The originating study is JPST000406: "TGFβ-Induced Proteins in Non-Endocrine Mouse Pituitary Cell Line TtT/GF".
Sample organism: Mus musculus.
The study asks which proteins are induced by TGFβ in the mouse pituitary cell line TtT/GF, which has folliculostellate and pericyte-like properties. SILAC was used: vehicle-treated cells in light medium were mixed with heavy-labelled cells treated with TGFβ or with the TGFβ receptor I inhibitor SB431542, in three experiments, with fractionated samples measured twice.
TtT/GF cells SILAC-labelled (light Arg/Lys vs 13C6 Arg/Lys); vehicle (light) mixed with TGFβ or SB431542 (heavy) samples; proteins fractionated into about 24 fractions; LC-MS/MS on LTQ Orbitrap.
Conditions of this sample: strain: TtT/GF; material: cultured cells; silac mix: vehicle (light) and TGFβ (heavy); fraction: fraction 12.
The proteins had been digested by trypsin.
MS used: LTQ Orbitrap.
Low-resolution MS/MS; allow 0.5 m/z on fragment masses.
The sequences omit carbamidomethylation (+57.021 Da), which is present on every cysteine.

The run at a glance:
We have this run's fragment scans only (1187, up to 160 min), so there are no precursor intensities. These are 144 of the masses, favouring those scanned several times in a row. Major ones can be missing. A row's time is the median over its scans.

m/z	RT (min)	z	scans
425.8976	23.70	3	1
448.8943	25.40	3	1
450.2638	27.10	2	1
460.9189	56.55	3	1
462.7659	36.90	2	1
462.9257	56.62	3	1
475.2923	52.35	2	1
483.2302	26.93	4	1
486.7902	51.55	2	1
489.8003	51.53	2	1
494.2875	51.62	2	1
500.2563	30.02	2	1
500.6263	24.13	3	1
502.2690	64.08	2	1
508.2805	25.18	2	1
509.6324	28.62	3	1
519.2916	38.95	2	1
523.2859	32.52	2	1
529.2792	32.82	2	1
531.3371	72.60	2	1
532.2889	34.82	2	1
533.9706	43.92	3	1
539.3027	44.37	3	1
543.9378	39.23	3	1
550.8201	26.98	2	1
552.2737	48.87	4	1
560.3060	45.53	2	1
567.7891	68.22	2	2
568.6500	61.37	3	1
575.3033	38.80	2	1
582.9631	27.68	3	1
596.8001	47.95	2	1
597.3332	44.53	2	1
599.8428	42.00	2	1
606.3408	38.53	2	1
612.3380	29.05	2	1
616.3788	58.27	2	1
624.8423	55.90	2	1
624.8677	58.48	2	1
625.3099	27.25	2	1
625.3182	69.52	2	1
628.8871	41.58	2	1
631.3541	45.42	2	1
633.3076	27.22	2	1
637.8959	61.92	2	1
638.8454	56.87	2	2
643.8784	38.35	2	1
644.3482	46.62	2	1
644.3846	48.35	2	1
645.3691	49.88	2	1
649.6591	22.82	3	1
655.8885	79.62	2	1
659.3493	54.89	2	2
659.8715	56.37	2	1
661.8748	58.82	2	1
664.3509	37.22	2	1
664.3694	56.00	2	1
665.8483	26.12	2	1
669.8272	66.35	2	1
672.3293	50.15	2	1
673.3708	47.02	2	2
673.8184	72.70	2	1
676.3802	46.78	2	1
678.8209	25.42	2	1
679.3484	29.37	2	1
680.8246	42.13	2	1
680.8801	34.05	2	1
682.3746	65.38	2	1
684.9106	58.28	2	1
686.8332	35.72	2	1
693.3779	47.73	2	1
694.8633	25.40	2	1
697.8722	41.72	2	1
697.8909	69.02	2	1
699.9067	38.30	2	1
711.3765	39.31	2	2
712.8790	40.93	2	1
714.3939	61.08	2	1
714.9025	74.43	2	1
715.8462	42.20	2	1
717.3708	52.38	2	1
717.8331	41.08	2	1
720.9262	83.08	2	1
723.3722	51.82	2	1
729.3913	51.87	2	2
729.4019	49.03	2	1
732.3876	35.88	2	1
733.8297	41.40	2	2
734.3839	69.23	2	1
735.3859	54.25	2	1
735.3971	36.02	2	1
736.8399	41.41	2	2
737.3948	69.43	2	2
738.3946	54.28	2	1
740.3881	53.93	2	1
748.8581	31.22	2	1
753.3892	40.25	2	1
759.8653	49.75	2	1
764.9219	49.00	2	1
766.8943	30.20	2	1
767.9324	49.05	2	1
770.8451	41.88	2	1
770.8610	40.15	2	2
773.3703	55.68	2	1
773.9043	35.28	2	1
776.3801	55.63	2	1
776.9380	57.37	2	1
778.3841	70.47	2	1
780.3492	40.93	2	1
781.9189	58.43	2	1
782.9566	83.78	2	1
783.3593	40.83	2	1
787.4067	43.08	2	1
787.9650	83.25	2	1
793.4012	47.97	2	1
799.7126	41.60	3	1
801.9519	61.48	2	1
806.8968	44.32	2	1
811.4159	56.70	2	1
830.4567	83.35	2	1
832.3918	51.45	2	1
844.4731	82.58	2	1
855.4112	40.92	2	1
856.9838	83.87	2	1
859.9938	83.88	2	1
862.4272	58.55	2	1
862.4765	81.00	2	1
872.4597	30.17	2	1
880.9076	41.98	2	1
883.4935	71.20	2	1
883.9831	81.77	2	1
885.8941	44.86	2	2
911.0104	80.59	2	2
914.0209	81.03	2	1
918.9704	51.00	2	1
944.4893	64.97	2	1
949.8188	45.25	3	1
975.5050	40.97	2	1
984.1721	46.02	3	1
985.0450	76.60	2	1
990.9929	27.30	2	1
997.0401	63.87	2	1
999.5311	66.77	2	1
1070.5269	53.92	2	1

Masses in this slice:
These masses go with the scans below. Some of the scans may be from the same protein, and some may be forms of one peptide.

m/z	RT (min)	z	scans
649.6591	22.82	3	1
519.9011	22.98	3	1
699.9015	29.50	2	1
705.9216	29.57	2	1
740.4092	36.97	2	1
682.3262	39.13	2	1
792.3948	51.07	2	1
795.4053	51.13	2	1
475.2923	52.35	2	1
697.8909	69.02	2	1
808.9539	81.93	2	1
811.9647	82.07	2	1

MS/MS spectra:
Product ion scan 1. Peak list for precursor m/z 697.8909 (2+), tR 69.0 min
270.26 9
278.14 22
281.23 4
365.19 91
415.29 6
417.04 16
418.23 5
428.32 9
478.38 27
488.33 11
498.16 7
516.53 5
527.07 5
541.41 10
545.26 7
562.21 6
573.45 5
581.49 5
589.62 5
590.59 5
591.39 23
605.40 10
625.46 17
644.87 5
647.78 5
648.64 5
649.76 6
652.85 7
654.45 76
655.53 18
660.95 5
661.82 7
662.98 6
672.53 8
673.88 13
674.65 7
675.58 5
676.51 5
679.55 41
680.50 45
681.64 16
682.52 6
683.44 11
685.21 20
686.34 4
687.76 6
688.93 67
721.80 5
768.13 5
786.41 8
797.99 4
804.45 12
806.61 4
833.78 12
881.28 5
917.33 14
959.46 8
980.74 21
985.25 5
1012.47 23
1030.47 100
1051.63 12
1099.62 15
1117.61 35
Annotation: y2 +PR[Label:13C(6)] = 278.14; y3 +S = 365.19; y4 +L = 478.38; y5 +I = 591.39; y8 +FEL = 980.74; y9 +A = 1051.63; b5 = 415.29; b6 +F = 562.21; b8 +EL = 804.45; b9 +I = 917.33; b10 +L = 1030.47; b11 +S = 1117.61; y5-H2O = 573.45; b6-NH3 = 545.26; b8-H2O = 786.41; b10-H2O = 1012.47; b11-H2O = 1099.62; prec-H2O²⁺ = 688.93
ID: ASGQAFELILSPR[Label:13C(6)] - 99%
Source protein: Stathmin (Stmn1, P54227)

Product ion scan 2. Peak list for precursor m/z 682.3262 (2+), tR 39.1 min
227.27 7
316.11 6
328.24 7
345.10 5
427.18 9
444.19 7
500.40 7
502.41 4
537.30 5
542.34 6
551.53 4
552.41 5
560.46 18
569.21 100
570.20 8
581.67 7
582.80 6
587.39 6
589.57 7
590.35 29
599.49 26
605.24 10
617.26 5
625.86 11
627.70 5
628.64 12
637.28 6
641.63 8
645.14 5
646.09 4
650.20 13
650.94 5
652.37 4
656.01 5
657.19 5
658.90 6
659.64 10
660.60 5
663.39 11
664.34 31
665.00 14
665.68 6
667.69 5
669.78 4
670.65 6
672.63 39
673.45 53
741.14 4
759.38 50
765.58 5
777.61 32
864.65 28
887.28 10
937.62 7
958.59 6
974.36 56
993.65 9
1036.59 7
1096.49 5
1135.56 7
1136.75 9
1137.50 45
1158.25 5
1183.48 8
Annotation: y2 +M[Oxidation]R[Label:13C(6)] = 328.24; y3 +V = 427.18; y4 +D = 542.34; y5 +G = 599.49; y6 +C = 759.38; y7 +Q = 887.28; y7²⁺ = 444.19; y8 +S = 974.36; y9 +Y = 1137.50; y9²⁺ = 569.21; y10²⁺ +L = 625.86; b2 +IL = 227.27; b5 +YSQ = 605.24; b9 = 1036.59; b10 +M[Oxidation] = 1183.48; y6-H2O = 741.14; y9-H2O²⁺ = 560.46; b5-H2O = 587.39; prec-H2O²⁺ = 673.45
ID: ILYSQCGDVM[Oxidation]R[Label:13C(6)] - 99%
Source protein: Myosin light polypeptide 6 (Myl6, Q60605)

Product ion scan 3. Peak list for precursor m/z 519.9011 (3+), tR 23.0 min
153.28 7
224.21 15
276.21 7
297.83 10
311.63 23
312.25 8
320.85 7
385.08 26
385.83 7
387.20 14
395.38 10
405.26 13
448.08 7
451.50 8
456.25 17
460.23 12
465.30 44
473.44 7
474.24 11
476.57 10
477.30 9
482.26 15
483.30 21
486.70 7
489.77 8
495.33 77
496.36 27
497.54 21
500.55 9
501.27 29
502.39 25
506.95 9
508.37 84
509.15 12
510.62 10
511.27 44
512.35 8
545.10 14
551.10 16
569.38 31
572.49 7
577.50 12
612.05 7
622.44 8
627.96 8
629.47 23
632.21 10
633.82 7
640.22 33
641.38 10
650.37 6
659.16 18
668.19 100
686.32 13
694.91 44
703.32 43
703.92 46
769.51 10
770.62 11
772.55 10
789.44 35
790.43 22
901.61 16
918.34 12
Annotation: y1 +K[Label:13C(6)] = 153.28; y2 +A = 224.21; y3 +Y = 387.20; y4 +N = 501.27; y5 +Q = 629.47; y6 +C = 789.44; y6²⁺ = 395.38; y7 +E = 918.34; y8²⁺ +A = 495.33; b5 = 482.26; b6 +S = 569.38; b7 +A = 640.22; b7²⁺ = 320.85; b8 +E = 769.51; b8²⁺ = 385.08; b9²⁺ +C = 465.30; b12²⁺ +QNY = 668.19; b13²⁺ +A = 703.32; y4-H2O = 483.30; b7-H2O = 622.44; b9-H2O²⁺ = 456.25; b11-H2O²⁺ = 577.50; b7 isotope = 641.38; y6 isotope = 790.43
ID: HMAAASAECQNYAK[Label:13C(6)] - 99%
Source protein: Ribosome-binding protein 1 (Rrbp1, Q99PL5)

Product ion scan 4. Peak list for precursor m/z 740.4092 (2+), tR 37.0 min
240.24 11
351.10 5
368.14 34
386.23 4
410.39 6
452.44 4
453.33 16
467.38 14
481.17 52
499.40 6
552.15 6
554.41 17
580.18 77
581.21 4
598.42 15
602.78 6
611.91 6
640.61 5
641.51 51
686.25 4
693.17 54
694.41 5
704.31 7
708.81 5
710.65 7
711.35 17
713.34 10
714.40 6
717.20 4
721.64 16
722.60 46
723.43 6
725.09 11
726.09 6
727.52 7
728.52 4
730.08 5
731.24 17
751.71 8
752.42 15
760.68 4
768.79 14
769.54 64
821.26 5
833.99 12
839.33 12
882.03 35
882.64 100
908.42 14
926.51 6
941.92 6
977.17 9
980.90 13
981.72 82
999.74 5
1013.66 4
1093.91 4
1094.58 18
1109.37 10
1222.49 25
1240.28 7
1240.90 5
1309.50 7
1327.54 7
Annotation: y2 +SK[Label:13C(6)] = 240.24; y4 +GL = 410.39; y5 +G = 467.38; y6 +S = 554.41; y7 +S = 641.51; y8 +Q = 769.54; y9 +I = 882.64; y10 +V = 981.72; y11 +I = 1094.58; y12²⁺ +Q = 611.91; b3 +EQQ = 386.23; b4 +I = 499.40; b5 +V = 598.42; b6 +I = 711.35; b7 +Q = 839.33; b8 +S = 926.51; b9 +S = 1013.66; b12 +GGL = 1240.90; y8-NH3 = 752.42; b3-H2O = 368.14; b4-H2O = 481.17; b8-H2O = 908.42; y12 or b12-H2O = 1222.49; prec-H2O²⁺ = 731.24
ID: EQQIVIQSSGGLSK[Label:13C(6)] - 99%
Source protein: Stress-70 protein, mitochondrial (Hspa9, P38647)

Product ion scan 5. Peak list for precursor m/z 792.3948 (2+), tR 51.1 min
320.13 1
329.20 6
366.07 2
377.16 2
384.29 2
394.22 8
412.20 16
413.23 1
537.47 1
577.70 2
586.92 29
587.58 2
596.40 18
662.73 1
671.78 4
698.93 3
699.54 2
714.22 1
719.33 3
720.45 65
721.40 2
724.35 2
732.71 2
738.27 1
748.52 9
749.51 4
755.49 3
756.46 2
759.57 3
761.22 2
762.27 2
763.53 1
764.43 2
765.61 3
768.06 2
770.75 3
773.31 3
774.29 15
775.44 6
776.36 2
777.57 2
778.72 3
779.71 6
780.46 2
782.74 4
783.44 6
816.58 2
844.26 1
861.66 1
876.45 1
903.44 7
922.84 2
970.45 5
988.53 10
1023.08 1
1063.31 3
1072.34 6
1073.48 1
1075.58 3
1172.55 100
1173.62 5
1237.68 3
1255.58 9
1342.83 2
Annotation: y3 +PGR = 329.20; y6 +PGL = 596.40; y7 +Y = 759.57; y9 +SG = 903.44; y11 +GD = 1075.58; y12 +P = 1172.55; y12²⁺ = 586.92; y14²⁺ +GI = 671.78; y15²⁺ +P = 720.45; b5 = 412.20; b11 = 988.53; b14 +PGL = 1255.58; b5-H2O = 394.22; b11-H2O = 970.45; b14-H2O = 1237.68; a5 = 384.29; prec-H2O²⁺ = 783.44; b5 isotope = 413.23; y12 isotope = 1173.62
ID: GSPGIPGDSGYPGLPGR - 99%
Source protein: Collagen alpha-1(IV) chain (Col4a1, P02463)

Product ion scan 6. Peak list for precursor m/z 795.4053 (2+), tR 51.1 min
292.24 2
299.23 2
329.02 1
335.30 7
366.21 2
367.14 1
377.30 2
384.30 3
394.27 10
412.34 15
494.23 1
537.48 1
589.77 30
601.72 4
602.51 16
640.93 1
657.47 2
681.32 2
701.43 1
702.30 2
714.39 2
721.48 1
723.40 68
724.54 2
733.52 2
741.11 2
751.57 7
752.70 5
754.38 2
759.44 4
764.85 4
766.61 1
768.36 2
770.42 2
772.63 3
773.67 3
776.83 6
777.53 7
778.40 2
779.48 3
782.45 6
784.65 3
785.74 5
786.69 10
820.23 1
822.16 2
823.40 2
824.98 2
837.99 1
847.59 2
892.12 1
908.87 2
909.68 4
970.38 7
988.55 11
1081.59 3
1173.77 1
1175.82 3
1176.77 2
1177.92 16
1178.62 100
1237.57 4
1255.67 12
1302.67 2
Against scan 5, this peptide measures about 6.02 Da heavier. Recurring here: that scan's b5, b11 and b14. Moved by the same mass: scan 5's y3 to 335.30, y6 to 602.51, y9 to 909.68, y11 to 1081.59, y12 to 1178.62.
Annotation: y3 +PGR[Label:13C(6)] = 335.30; y6 +PGL = 602.51; y9 +SGY = 909.68; y11 +GD = 1081.59; y12 +P = 1178.62; y12²⁺ = 589.77; y15²⁺ +PGI = 723.40; b5 = 412.34; b8 +PGD = 681.32; b11 +SGY = 988.55; b14 +PGL = 1255.67; b5-H2O = 394.27; a5 = 384.30; prec-H2O²⁺ = 786.69
ID: GSPGIPGDSGYPGLPGR[Label:13C(6)] - 99%
Source protein: Collagen alpha-1(IV) chain (Col4a1, P02463)

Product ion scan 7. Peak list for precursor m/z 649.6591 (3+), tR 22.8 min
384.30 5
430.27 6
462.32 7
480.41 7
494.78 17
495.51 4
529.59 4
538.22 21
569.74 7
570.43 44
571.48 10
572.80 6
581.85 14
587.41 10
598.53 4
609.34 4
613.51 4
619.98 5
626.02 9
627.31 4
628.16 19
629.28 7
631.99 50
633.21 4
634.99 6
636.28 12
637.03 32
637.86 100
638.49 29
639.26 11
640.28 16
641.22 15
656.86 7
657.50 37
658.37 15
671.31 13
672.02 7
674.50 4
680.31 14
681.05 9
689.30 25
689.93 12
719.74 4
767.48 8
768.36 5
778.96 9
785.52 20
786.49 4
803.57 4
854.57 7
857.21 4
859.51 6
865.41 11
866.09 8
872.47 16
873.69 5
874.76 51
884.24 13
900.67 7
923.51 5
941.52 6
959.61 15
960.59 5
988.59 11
Annotation: y4 = 570.43; y5 +S = 657.50; y6 +Q = 785.52; y7 +S = 872.47; y8 +S = 959.61; y14²⁺ = 778.96; y16²⁺ +GK[Label:13C(6)] = 874.76; b6 = 587.41; b7 +S = 674.50; b9 +GQ = 859.51; b10 +E = 988.59; b10²⁺ = 494.78; b12²⁺ +SS = 581.85; b14²⁺ +QS = 689.30; b17²⁺ +PYE = 884.24; y6-H2O = 767.48; y7-H2O = 854.57; y8-H2O = 941.52; b13-H2O²⁺ or y11²⁺ = 637.03; y4 isotope = 571.48; y5 isotope = 658.37; y6 isotope = 786.49; y8 isotope = 960.59
ID: AQGK[Label:13C(6)]PVSGQESSQSPYER[Label:13C(6)] - 99%
Source protein: Protein transport protein Sec31A (Sec31a, Q3UPL0)

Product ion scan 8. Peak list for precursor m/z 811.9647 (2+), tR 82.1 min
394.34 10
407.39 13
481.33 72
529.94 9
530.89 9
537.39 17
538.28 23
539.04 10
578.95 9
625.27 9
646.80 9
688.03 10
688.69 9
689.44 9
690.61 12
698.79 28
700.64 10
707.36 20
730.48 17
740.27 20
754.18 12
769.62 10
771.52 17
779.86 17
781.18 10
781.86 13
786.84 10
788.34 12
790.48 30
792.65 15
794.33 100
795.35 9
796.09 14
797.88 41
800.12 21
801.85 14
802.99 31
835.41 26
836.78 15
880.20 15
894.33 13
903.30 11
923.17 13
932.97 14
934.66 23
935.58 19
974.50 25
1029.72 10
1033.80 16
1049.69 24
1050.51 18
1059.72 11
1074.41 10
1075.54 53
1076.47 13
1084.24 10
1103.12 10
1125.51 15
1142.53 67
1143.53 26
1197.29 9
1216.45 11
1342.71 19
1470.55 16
Annotation: y3 +LQK[Label:13C(6)] = 394.34; y4 +S = 481.33; y6 +LI = 707.36; y7 +Q = 835.41; y8 +V = 934.66; y9 +V = 1033.80; b8 = 788.34; b11 +QLI = 1142.53; b13 +SL = 1342.71; b11-NH3 = 1125.51; b7 or y6-H2O = 689.44; prec-H2O²⁺ = 802.99; b11 isotope = 1143.53
ID: AFGENAVVQLISLQK[Label:13C(6)] - 99%
Source protein: von Willebrand factor A domain-containing protein 5A (Vwa5a, Q99KC8)

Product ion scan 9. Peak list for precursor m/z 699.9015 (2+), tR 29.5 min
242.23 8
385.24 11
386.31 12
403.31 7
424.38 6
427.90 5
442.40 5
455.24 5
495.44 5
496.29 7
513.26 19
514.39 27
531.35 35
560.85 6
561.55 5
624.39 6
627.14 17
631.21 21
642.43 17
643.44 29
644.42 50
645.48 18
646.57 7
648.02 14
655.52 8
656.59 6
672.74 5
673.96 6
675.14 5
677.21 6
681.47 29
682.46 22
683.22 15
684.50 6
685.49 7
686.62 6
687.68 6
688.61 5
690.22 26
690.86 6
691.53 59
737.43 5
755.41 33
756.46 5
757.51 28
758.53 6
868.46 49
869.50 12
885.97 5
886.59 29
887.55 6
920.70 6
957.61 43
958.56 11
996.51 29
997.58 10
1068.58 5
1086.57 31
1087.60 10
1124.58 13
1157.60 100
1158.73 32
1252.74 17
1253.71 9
Annotation: y3 +QQK = 403.31; y4 +Q = 531.35; y5 +L = 644.42; y6 +L = 757.51; y7 +E = 886.59; y8 +A = 957.61; y9 +E = 1086.57; y10 +A = 1157.60; y11²⁺ +K = 643.44; b2 +LK = 242.23; b4 +AE = 442.40; b5 +A = 513.26; b6 +E = 642.43; b7 +L = 755.41; b8 +L = 868.46; b9 +Q = 996.51; b10 +Q = 1124.58; b11 +Q = 1252.74; b11²⁺ = 627.14; y3-H2O = 385.24; y3-NH3 = 386.31; y4-NH3 = 514.39; y9-H2O = 1068.58; b4-H2O = 424.38; b5-H2O = 495.44; b5-NH3 = 496.29; b6-H2O = 624.39; b7-H2O = 737.43; prec-H2O²⁺ = 690.86; y5 isotope = 645.48; b7 isotope = 756.46; y6 isotope = 758.53; y7 isotope = 887.55; y8 isotope = 958.56; b9 isotope = 997.58; y9 isotope = 1087.60; y10 isotope = 1158.73; b11 isotope = 1253.71
ID: LKAEAELLQQQK - 99%
Source protein: Plectin (Plec, Q9QXS1)

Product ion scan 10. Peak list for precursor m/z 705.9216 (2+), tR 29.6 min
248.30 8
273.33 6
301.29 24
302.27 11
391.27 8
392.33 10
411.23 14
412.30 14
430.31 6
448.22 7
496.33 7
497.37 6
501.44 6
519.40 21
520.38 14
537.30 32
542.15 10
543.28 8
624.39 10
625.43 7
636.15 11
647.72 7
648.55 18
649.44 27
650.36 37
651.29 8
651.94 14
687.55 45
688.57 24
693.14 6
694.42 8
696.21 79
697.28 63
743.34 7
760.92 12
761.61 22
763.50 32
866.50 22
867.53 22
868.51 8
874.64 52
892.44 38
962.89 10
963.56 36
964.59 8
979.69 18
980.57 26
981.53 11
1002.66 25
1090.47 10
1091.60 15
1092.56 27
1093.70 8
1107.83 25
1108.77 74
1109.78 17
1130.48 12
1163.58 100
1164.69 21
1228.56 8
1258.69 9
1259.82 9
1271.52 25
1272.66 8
Annotation: y4 = 537.30; y5 +L = 650.36; y6 +L = 763.50; y7 +E = 892.44; y8 +A = 963.56; y9 +E = 1092.56; y10 +A = 1163.58; y11²⁺ +K[Label:13C(6)] = 649.44; b2 +LK[Label:13C(6)] = 248.30; b4 +AE = 448.22; b5 +A = 519.40; b6 +E = 648.55; b7 +L = 761.61; b8 +L = 874.64; b9 +Q = 1002.66; b10 +Q = 1130.48; b11 +Q = 1258.69; y3-H2O = 391.27; y3-NH3 = 392.33; b3-H2O = 301.29; b4-H2O = 430.31; b5-H2O = 501.44; b7-H2O = 743.34; y5 isotope = 651.29; y8 isotope = 964.59; y9 isotope = 1093.70; y10 isotope = 1164.69; b11 isotope = 1259.82
ID: LK[Label:13C(6)]AEAELLQQQK[Label:13C(6)] - 99%
Source protein: Plectin (Plec, Q9QXS1)

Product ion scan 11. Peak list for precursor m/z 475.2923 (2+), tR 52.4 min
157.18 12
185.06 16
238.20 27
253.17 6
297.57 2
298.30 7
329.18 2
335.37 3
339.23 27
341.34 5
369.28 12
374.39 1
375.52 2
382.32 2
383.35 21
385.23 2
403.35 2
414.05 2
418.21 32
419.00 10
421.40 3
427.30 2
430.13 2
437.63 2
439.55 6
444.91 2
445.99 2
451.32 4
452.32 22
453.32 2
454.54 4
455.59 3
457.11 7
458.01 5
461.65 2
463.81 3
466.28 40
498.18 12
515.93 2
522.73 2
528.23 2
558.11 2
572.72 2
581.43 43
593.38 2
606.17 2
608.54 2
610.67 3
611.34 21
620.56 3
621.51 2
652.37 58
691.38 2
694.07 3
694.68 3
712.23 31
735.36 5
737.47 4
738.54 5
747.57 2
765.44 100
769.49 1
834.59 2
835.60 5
Annotation: y2 +GR[Label:13C(6)] = 238.20; y3 +T = 339.23; y4 +L = 452.32; y5 +E = 581.43; y6 +A = 652.37; y7 +L = 765.44; y7²⁺ = 383.35; b2 +AI = 185.06; b3 +L = 298.30; b4 +A = 369.28; b5 +E = 498.18; b6 +L = 611.34; a2 = 157.18; a4 = 341.34; prec-H2O²⁺ = 466.28; y4 isotope = 453.32
ID: AILAELTGR[Label:13C(6)] - 99%
Source protein: Pyruvate dehydrogenase E1 component subunit alpha, somatic form, mitochondrial (Pdha1, P35486)

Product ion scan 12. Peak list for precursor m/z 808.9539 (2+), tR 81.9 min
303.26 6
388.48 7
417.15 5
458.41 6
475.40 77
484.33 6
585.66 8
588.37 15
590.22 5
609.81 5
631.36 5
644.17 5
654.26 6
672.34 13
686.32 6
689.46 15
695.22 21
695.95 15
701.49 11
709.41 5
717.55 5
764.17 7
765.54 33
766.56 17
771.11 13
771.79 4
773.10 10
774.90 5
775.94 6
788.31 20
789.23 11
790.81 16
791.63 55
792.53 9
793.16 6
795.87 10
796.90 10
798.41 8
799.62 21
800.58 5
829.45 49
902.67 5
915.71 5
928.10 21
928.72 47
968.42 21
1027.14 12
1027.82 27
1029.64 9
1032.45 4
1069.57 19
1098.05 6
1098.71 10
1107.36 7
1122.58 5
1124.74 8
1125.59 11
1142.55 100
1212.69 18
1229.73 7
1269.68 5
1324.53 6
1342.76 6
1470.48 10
Against scan 8, the neutral mass is about 6.02 Da lighter. Shared peaks include that scan's b8, b11 and b13. Shifted by that mass: scan 8's y3 to 388.48, y4 to 475.40, y6 to 701.49, y7 to 829.45, y8 to 928.72.
Annotation: y3 +LQK = 388.48; y4 +S = 475.40; y5 +I = 588.37; y6 +L = 701.49; y7 +Q = 829.45; y8 +V = 928.72; y9 +V = 1027.82; y10 +A = 1098.71; y11 +N = 1212.69; b6 = 590.22; b7 +V = 689.46; b8 +V = 788.31; b10 +QL = 1029.64; b11 +I = 1142.55; b12 +S = 1229.73; b13 +L = 1342.76; b7-NH3 = 672.34; b11-H2O = 1124.74; b11-NH3 = 1125.59; b8 isotope = 789.23
ID: AFGENAVVQLISLQK - 99%
Source protein: von Willebrand factor A domain-containing protein 5A (Vwa5a, Q99KC8)

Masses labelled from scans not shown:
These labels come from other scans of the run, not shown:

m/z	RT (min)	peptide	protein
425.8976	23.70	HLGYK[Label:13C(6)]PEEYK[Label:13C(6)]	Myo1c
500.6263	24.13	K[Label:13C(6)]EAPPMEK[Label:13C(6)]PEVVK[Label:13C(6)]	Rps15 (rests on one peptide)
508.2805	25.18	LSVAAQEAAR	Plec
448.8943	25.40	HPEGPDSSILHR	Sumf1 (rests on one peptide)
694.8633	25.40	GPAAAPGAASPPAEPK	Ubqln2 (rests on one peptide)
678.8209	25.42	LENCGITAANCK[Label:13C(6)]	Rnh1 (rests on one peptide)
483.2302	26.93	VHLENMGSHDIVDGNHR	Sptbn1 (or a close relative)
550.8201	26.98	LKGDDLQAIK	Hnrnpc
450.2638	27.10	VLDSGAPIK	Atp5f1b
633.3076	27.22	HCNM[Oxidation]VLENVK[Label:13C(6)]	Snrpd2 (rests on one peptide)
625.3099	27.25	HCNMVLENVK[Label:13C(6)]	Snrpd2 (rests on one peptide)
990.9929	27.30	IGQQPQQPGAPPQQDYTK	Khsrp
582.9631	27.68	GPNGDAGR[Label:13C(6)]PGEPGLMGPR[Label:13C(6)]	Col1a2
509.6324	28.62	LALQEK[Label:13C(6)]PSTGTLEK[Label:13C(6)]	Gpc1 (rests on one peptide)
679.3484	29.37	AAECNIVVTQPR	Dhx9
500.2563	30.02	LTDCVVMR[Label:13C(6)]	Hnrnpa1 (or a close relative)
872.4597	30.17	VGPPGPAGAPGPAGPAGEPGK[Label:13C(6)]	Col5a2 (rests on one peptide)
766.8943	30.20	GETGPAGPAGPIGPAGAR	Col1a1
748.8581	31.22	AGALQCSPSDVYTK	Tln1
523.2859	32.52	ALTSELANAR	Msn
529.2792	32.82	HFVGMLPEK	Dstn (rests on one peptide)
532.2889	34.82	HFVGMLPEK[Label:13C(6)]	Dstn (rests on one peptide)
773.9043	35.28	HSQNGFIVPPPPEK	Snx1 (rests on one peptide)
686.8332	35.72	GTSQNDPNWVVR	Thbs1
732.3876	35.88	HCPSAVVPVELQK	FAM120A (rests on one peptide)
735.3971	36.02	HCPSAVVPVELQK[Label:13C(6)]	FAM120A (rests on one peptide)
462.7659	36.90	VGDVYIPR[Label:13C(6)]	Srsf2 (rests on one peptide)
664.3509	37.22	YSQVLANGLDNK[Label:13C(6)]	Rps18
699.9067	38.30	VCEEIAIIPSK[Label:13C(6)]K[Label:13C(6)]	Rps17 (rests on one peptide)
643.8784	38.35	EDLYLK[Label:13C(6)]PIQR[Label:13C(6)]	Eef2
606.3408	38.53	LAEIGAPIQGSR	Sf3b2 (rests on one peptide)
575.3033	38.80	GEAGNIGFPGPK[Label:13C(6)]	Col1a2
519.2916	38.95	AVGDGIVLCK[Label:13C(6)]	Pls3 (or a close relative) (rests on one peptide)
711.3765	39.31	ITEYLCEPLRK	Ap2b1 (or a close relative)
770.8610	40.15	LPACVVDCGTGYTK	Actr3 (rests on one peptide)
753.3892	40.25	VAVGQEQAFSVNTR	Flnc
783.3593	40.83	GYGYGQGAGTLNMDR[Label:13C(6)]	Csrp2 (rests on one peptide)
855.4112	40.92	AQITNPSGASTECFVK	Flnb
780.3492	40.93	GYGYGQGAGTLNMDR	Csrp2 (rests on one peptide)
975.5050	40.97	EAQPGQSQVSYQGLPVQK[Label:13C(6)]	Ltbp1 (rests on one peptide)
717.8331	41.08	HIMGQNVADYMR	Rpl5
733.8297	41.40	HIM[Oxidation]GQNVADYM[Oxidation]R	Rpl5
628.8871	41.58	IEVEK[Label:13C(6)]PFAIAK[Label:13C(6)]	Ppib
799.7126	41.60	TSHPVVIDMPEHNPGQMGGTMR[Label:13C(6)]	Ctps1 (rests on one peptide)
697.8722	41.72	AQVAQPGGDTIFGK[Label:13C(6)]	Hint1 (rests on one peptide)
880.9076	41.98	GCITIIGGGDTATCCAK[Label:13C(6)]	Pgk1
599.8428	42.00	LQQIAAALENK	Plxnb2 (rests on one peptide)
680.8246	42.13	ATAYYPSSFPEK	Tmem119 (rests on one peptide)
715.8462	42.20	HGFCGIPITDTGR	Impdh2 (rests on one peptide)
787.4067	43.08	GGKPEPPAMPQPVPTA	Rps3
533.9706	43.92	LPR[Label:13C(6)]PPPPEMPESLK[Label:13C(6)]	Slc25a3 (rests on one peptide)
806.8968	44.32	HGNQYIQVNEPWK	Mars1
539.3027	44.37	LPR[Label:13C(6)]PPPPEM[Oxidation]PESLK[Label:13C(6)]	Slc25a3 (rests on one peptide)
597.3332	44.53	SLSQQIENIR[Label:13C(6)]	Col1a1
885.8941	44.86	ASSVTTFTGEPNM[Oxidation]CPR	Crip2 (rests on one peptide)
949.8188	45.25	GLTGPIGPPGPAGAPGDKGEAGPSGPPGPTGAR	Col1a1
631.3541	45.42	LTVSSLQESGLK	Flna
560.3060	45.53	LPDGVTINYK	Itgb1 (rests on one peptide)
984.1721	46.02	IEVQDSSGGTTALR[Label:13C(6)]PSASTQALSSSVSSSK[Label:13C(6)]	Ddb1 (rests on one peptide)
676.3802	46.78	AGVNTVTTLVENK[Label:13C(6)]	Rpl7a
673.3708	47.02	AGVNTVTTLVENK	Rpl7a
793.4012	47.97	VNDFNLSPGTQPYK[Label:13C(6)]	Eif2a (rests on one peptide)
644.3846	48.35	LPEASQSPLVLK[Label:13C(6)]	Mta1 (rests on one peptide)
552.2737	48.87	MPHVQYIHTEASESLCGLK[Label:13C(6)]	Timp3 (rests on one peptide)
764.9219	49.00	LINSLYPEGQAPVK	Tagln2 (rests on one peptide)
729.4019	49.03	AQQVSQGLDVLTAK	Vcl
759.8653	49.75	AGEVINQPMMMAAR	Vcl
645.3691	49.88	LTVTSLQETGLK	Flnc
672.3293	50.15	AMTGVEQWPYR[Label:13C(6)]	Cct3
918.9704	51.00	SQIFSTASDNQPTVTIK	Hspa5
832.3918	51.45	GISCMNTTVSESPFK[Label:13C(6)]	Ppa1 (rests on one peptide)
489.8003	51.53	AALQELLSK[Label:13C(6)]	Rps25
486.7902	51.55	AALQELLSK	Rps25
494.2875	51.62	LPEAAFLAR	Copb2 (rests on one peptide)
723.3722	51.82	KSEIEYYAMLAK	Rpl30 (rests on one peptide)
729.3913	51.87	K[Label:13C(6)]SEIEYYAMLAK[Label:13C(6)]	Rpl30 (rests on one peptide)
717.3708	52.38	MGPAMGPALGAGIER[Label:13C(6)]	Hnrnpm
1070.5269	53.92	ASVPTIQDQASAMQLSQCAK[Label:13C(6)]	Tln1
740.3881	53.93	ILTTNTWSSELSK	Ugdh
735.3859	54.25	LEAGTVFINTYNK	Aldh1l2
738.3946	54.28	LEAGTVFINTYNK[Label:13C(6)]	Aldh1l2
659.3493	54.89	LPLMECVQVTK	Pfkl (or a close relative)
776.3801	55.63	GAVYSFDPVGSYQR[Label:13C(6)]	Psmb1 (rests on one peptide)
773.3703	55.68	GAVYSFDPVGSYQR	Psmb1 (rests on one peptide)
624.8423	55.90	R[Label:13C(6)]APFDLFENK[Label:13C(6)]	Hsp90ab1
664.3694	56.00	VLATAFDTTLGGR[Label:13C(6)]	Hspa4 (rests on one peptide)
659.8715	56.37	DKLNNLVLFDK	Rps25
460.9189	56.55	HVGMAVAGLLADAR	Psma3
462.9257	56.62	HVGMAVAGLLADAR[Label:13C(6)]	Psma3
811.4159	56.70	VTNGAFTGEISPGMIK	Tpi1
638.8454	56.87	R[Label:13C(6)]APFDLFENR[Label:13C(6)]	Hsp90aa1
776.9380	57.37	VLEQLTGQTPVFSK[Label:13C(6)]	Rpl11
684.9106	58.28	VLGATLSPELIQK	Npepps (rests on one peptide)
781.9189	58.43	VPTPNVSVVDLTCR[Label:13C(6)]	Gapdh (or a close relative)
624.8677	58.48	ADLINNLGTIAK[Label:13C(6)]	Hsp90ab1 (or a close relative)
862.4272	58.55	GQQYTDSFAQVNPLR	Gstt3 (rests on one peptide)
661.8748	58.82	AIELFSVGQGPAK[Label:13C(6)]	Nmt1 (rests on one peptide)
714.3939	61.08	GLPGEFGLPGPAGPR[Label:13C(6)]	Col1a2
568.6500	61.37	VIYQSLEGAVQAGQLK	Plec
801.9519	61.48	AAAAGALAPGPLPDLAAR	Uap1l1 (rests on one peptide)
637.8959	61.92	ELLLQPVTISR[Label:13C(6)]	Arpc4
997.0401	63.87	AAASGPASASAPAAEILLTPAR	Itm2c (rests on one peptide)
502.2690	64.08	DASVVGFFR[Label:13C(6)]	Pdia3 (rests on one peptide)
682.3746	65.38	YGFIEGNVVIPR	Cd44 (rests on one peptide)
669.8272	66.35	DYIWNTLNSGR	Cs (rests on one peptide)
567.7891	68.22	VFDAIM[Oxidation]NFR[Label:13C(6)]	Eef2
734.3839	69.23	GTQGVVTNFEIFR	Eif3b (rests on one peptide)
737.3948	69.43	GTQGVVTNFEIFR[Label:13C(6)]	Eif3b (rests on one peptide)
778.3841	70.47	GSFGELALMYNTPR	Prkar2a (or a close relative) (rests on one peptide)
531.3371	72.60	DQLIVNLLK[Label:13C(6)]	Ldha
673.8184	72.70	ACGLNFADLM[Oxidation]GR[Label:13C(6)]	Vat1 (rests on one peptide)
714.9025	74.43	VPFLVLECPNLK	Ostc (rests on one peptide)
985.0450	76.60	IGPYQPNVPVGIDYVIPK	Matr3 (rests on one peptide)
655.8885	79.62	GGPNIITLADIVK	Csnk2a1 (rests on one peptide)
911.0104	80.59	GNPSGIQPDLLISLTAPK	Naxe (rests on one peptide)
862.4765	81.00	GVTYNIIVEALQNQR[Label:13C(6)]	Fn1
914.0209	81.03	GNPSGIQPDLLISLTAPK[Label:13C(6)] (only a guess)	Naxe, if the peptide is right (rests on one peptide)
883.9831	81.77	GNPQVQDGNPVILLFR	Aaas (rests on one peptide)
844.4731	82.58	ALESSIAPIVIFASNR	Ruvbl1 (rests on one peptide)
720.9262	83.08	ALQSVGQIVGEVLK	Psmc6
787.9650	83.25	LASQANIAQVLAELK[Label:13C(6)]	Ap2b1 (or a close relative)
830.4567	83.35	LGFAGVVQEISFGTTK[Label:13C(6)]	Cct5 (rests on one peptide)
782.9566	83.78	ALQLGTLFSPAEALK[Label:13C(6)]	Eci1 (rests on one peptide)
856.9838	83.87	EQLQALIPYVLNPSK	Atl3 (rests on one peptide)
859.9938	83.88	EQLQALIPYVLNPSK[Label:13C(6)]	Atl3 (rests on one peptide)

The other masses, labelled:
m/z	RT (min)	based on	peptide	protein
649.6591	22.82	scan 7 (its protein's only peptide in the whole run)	AQGK[Label:13C(6)]PVSGQESSQSPYER[Label:13C(6)]	Sec31a (rests on one peptide)
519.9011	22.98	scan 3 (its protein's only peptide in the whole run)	HMAAASAECQNYAK[Label:13C(6)]	Rrbp1 (rests on one peptide)
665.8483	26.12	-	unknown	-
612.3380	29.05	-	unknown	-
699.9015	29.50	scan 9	LKAEAELLQQQK	Plec
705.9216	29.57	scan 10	LK[Label:13C(6)]AEAELLQQQK[Label:13C(6)]	Plec
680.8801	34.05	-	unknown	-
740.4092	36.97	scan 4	EQQIVIQSSGGLSK[Label:13C(6)]	Hspa9
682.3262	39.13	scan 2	ILYSQCGDVM[Oxidation]R[Label:13C(6)]	Myl6
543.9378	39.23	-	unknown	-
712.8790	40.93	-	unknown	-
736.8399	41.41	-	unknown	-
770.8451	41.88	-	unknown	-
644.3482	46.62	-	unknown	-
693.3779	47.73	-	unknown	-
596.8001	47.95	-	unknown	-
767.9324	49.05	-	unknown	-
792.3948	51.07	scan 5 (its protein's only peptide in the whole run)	GSPGIPGDSGYPGLPGR	Col4a1 (rests on one peptide)
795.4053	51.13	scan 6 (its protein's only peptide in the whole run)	GSPGIPGDSGYPGLPGR[Label:13C(6)]	Col4a1 (rests on one peptide)
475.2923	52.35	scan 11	AILAELTGR[Label:13C(6)]	Pdha1
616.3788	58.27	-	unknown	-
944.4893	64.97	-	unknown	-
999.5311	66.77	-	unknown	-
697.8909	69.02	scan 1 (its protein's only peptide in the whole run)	ASGQAFELILSPR[Label:13C(6)]	Stmn1 (rests on one peptide)
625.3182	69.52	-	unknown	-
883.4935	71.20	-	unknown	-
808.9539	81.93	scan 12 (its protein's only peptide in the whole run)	AFGENAVVQLISLQK	Vwa5a (rests on one peptide)
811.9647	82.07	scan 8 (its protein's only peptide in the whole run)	AFGENAVVQLISLQK[Label:13C(6)]	Vwa5a (rests on one peptide)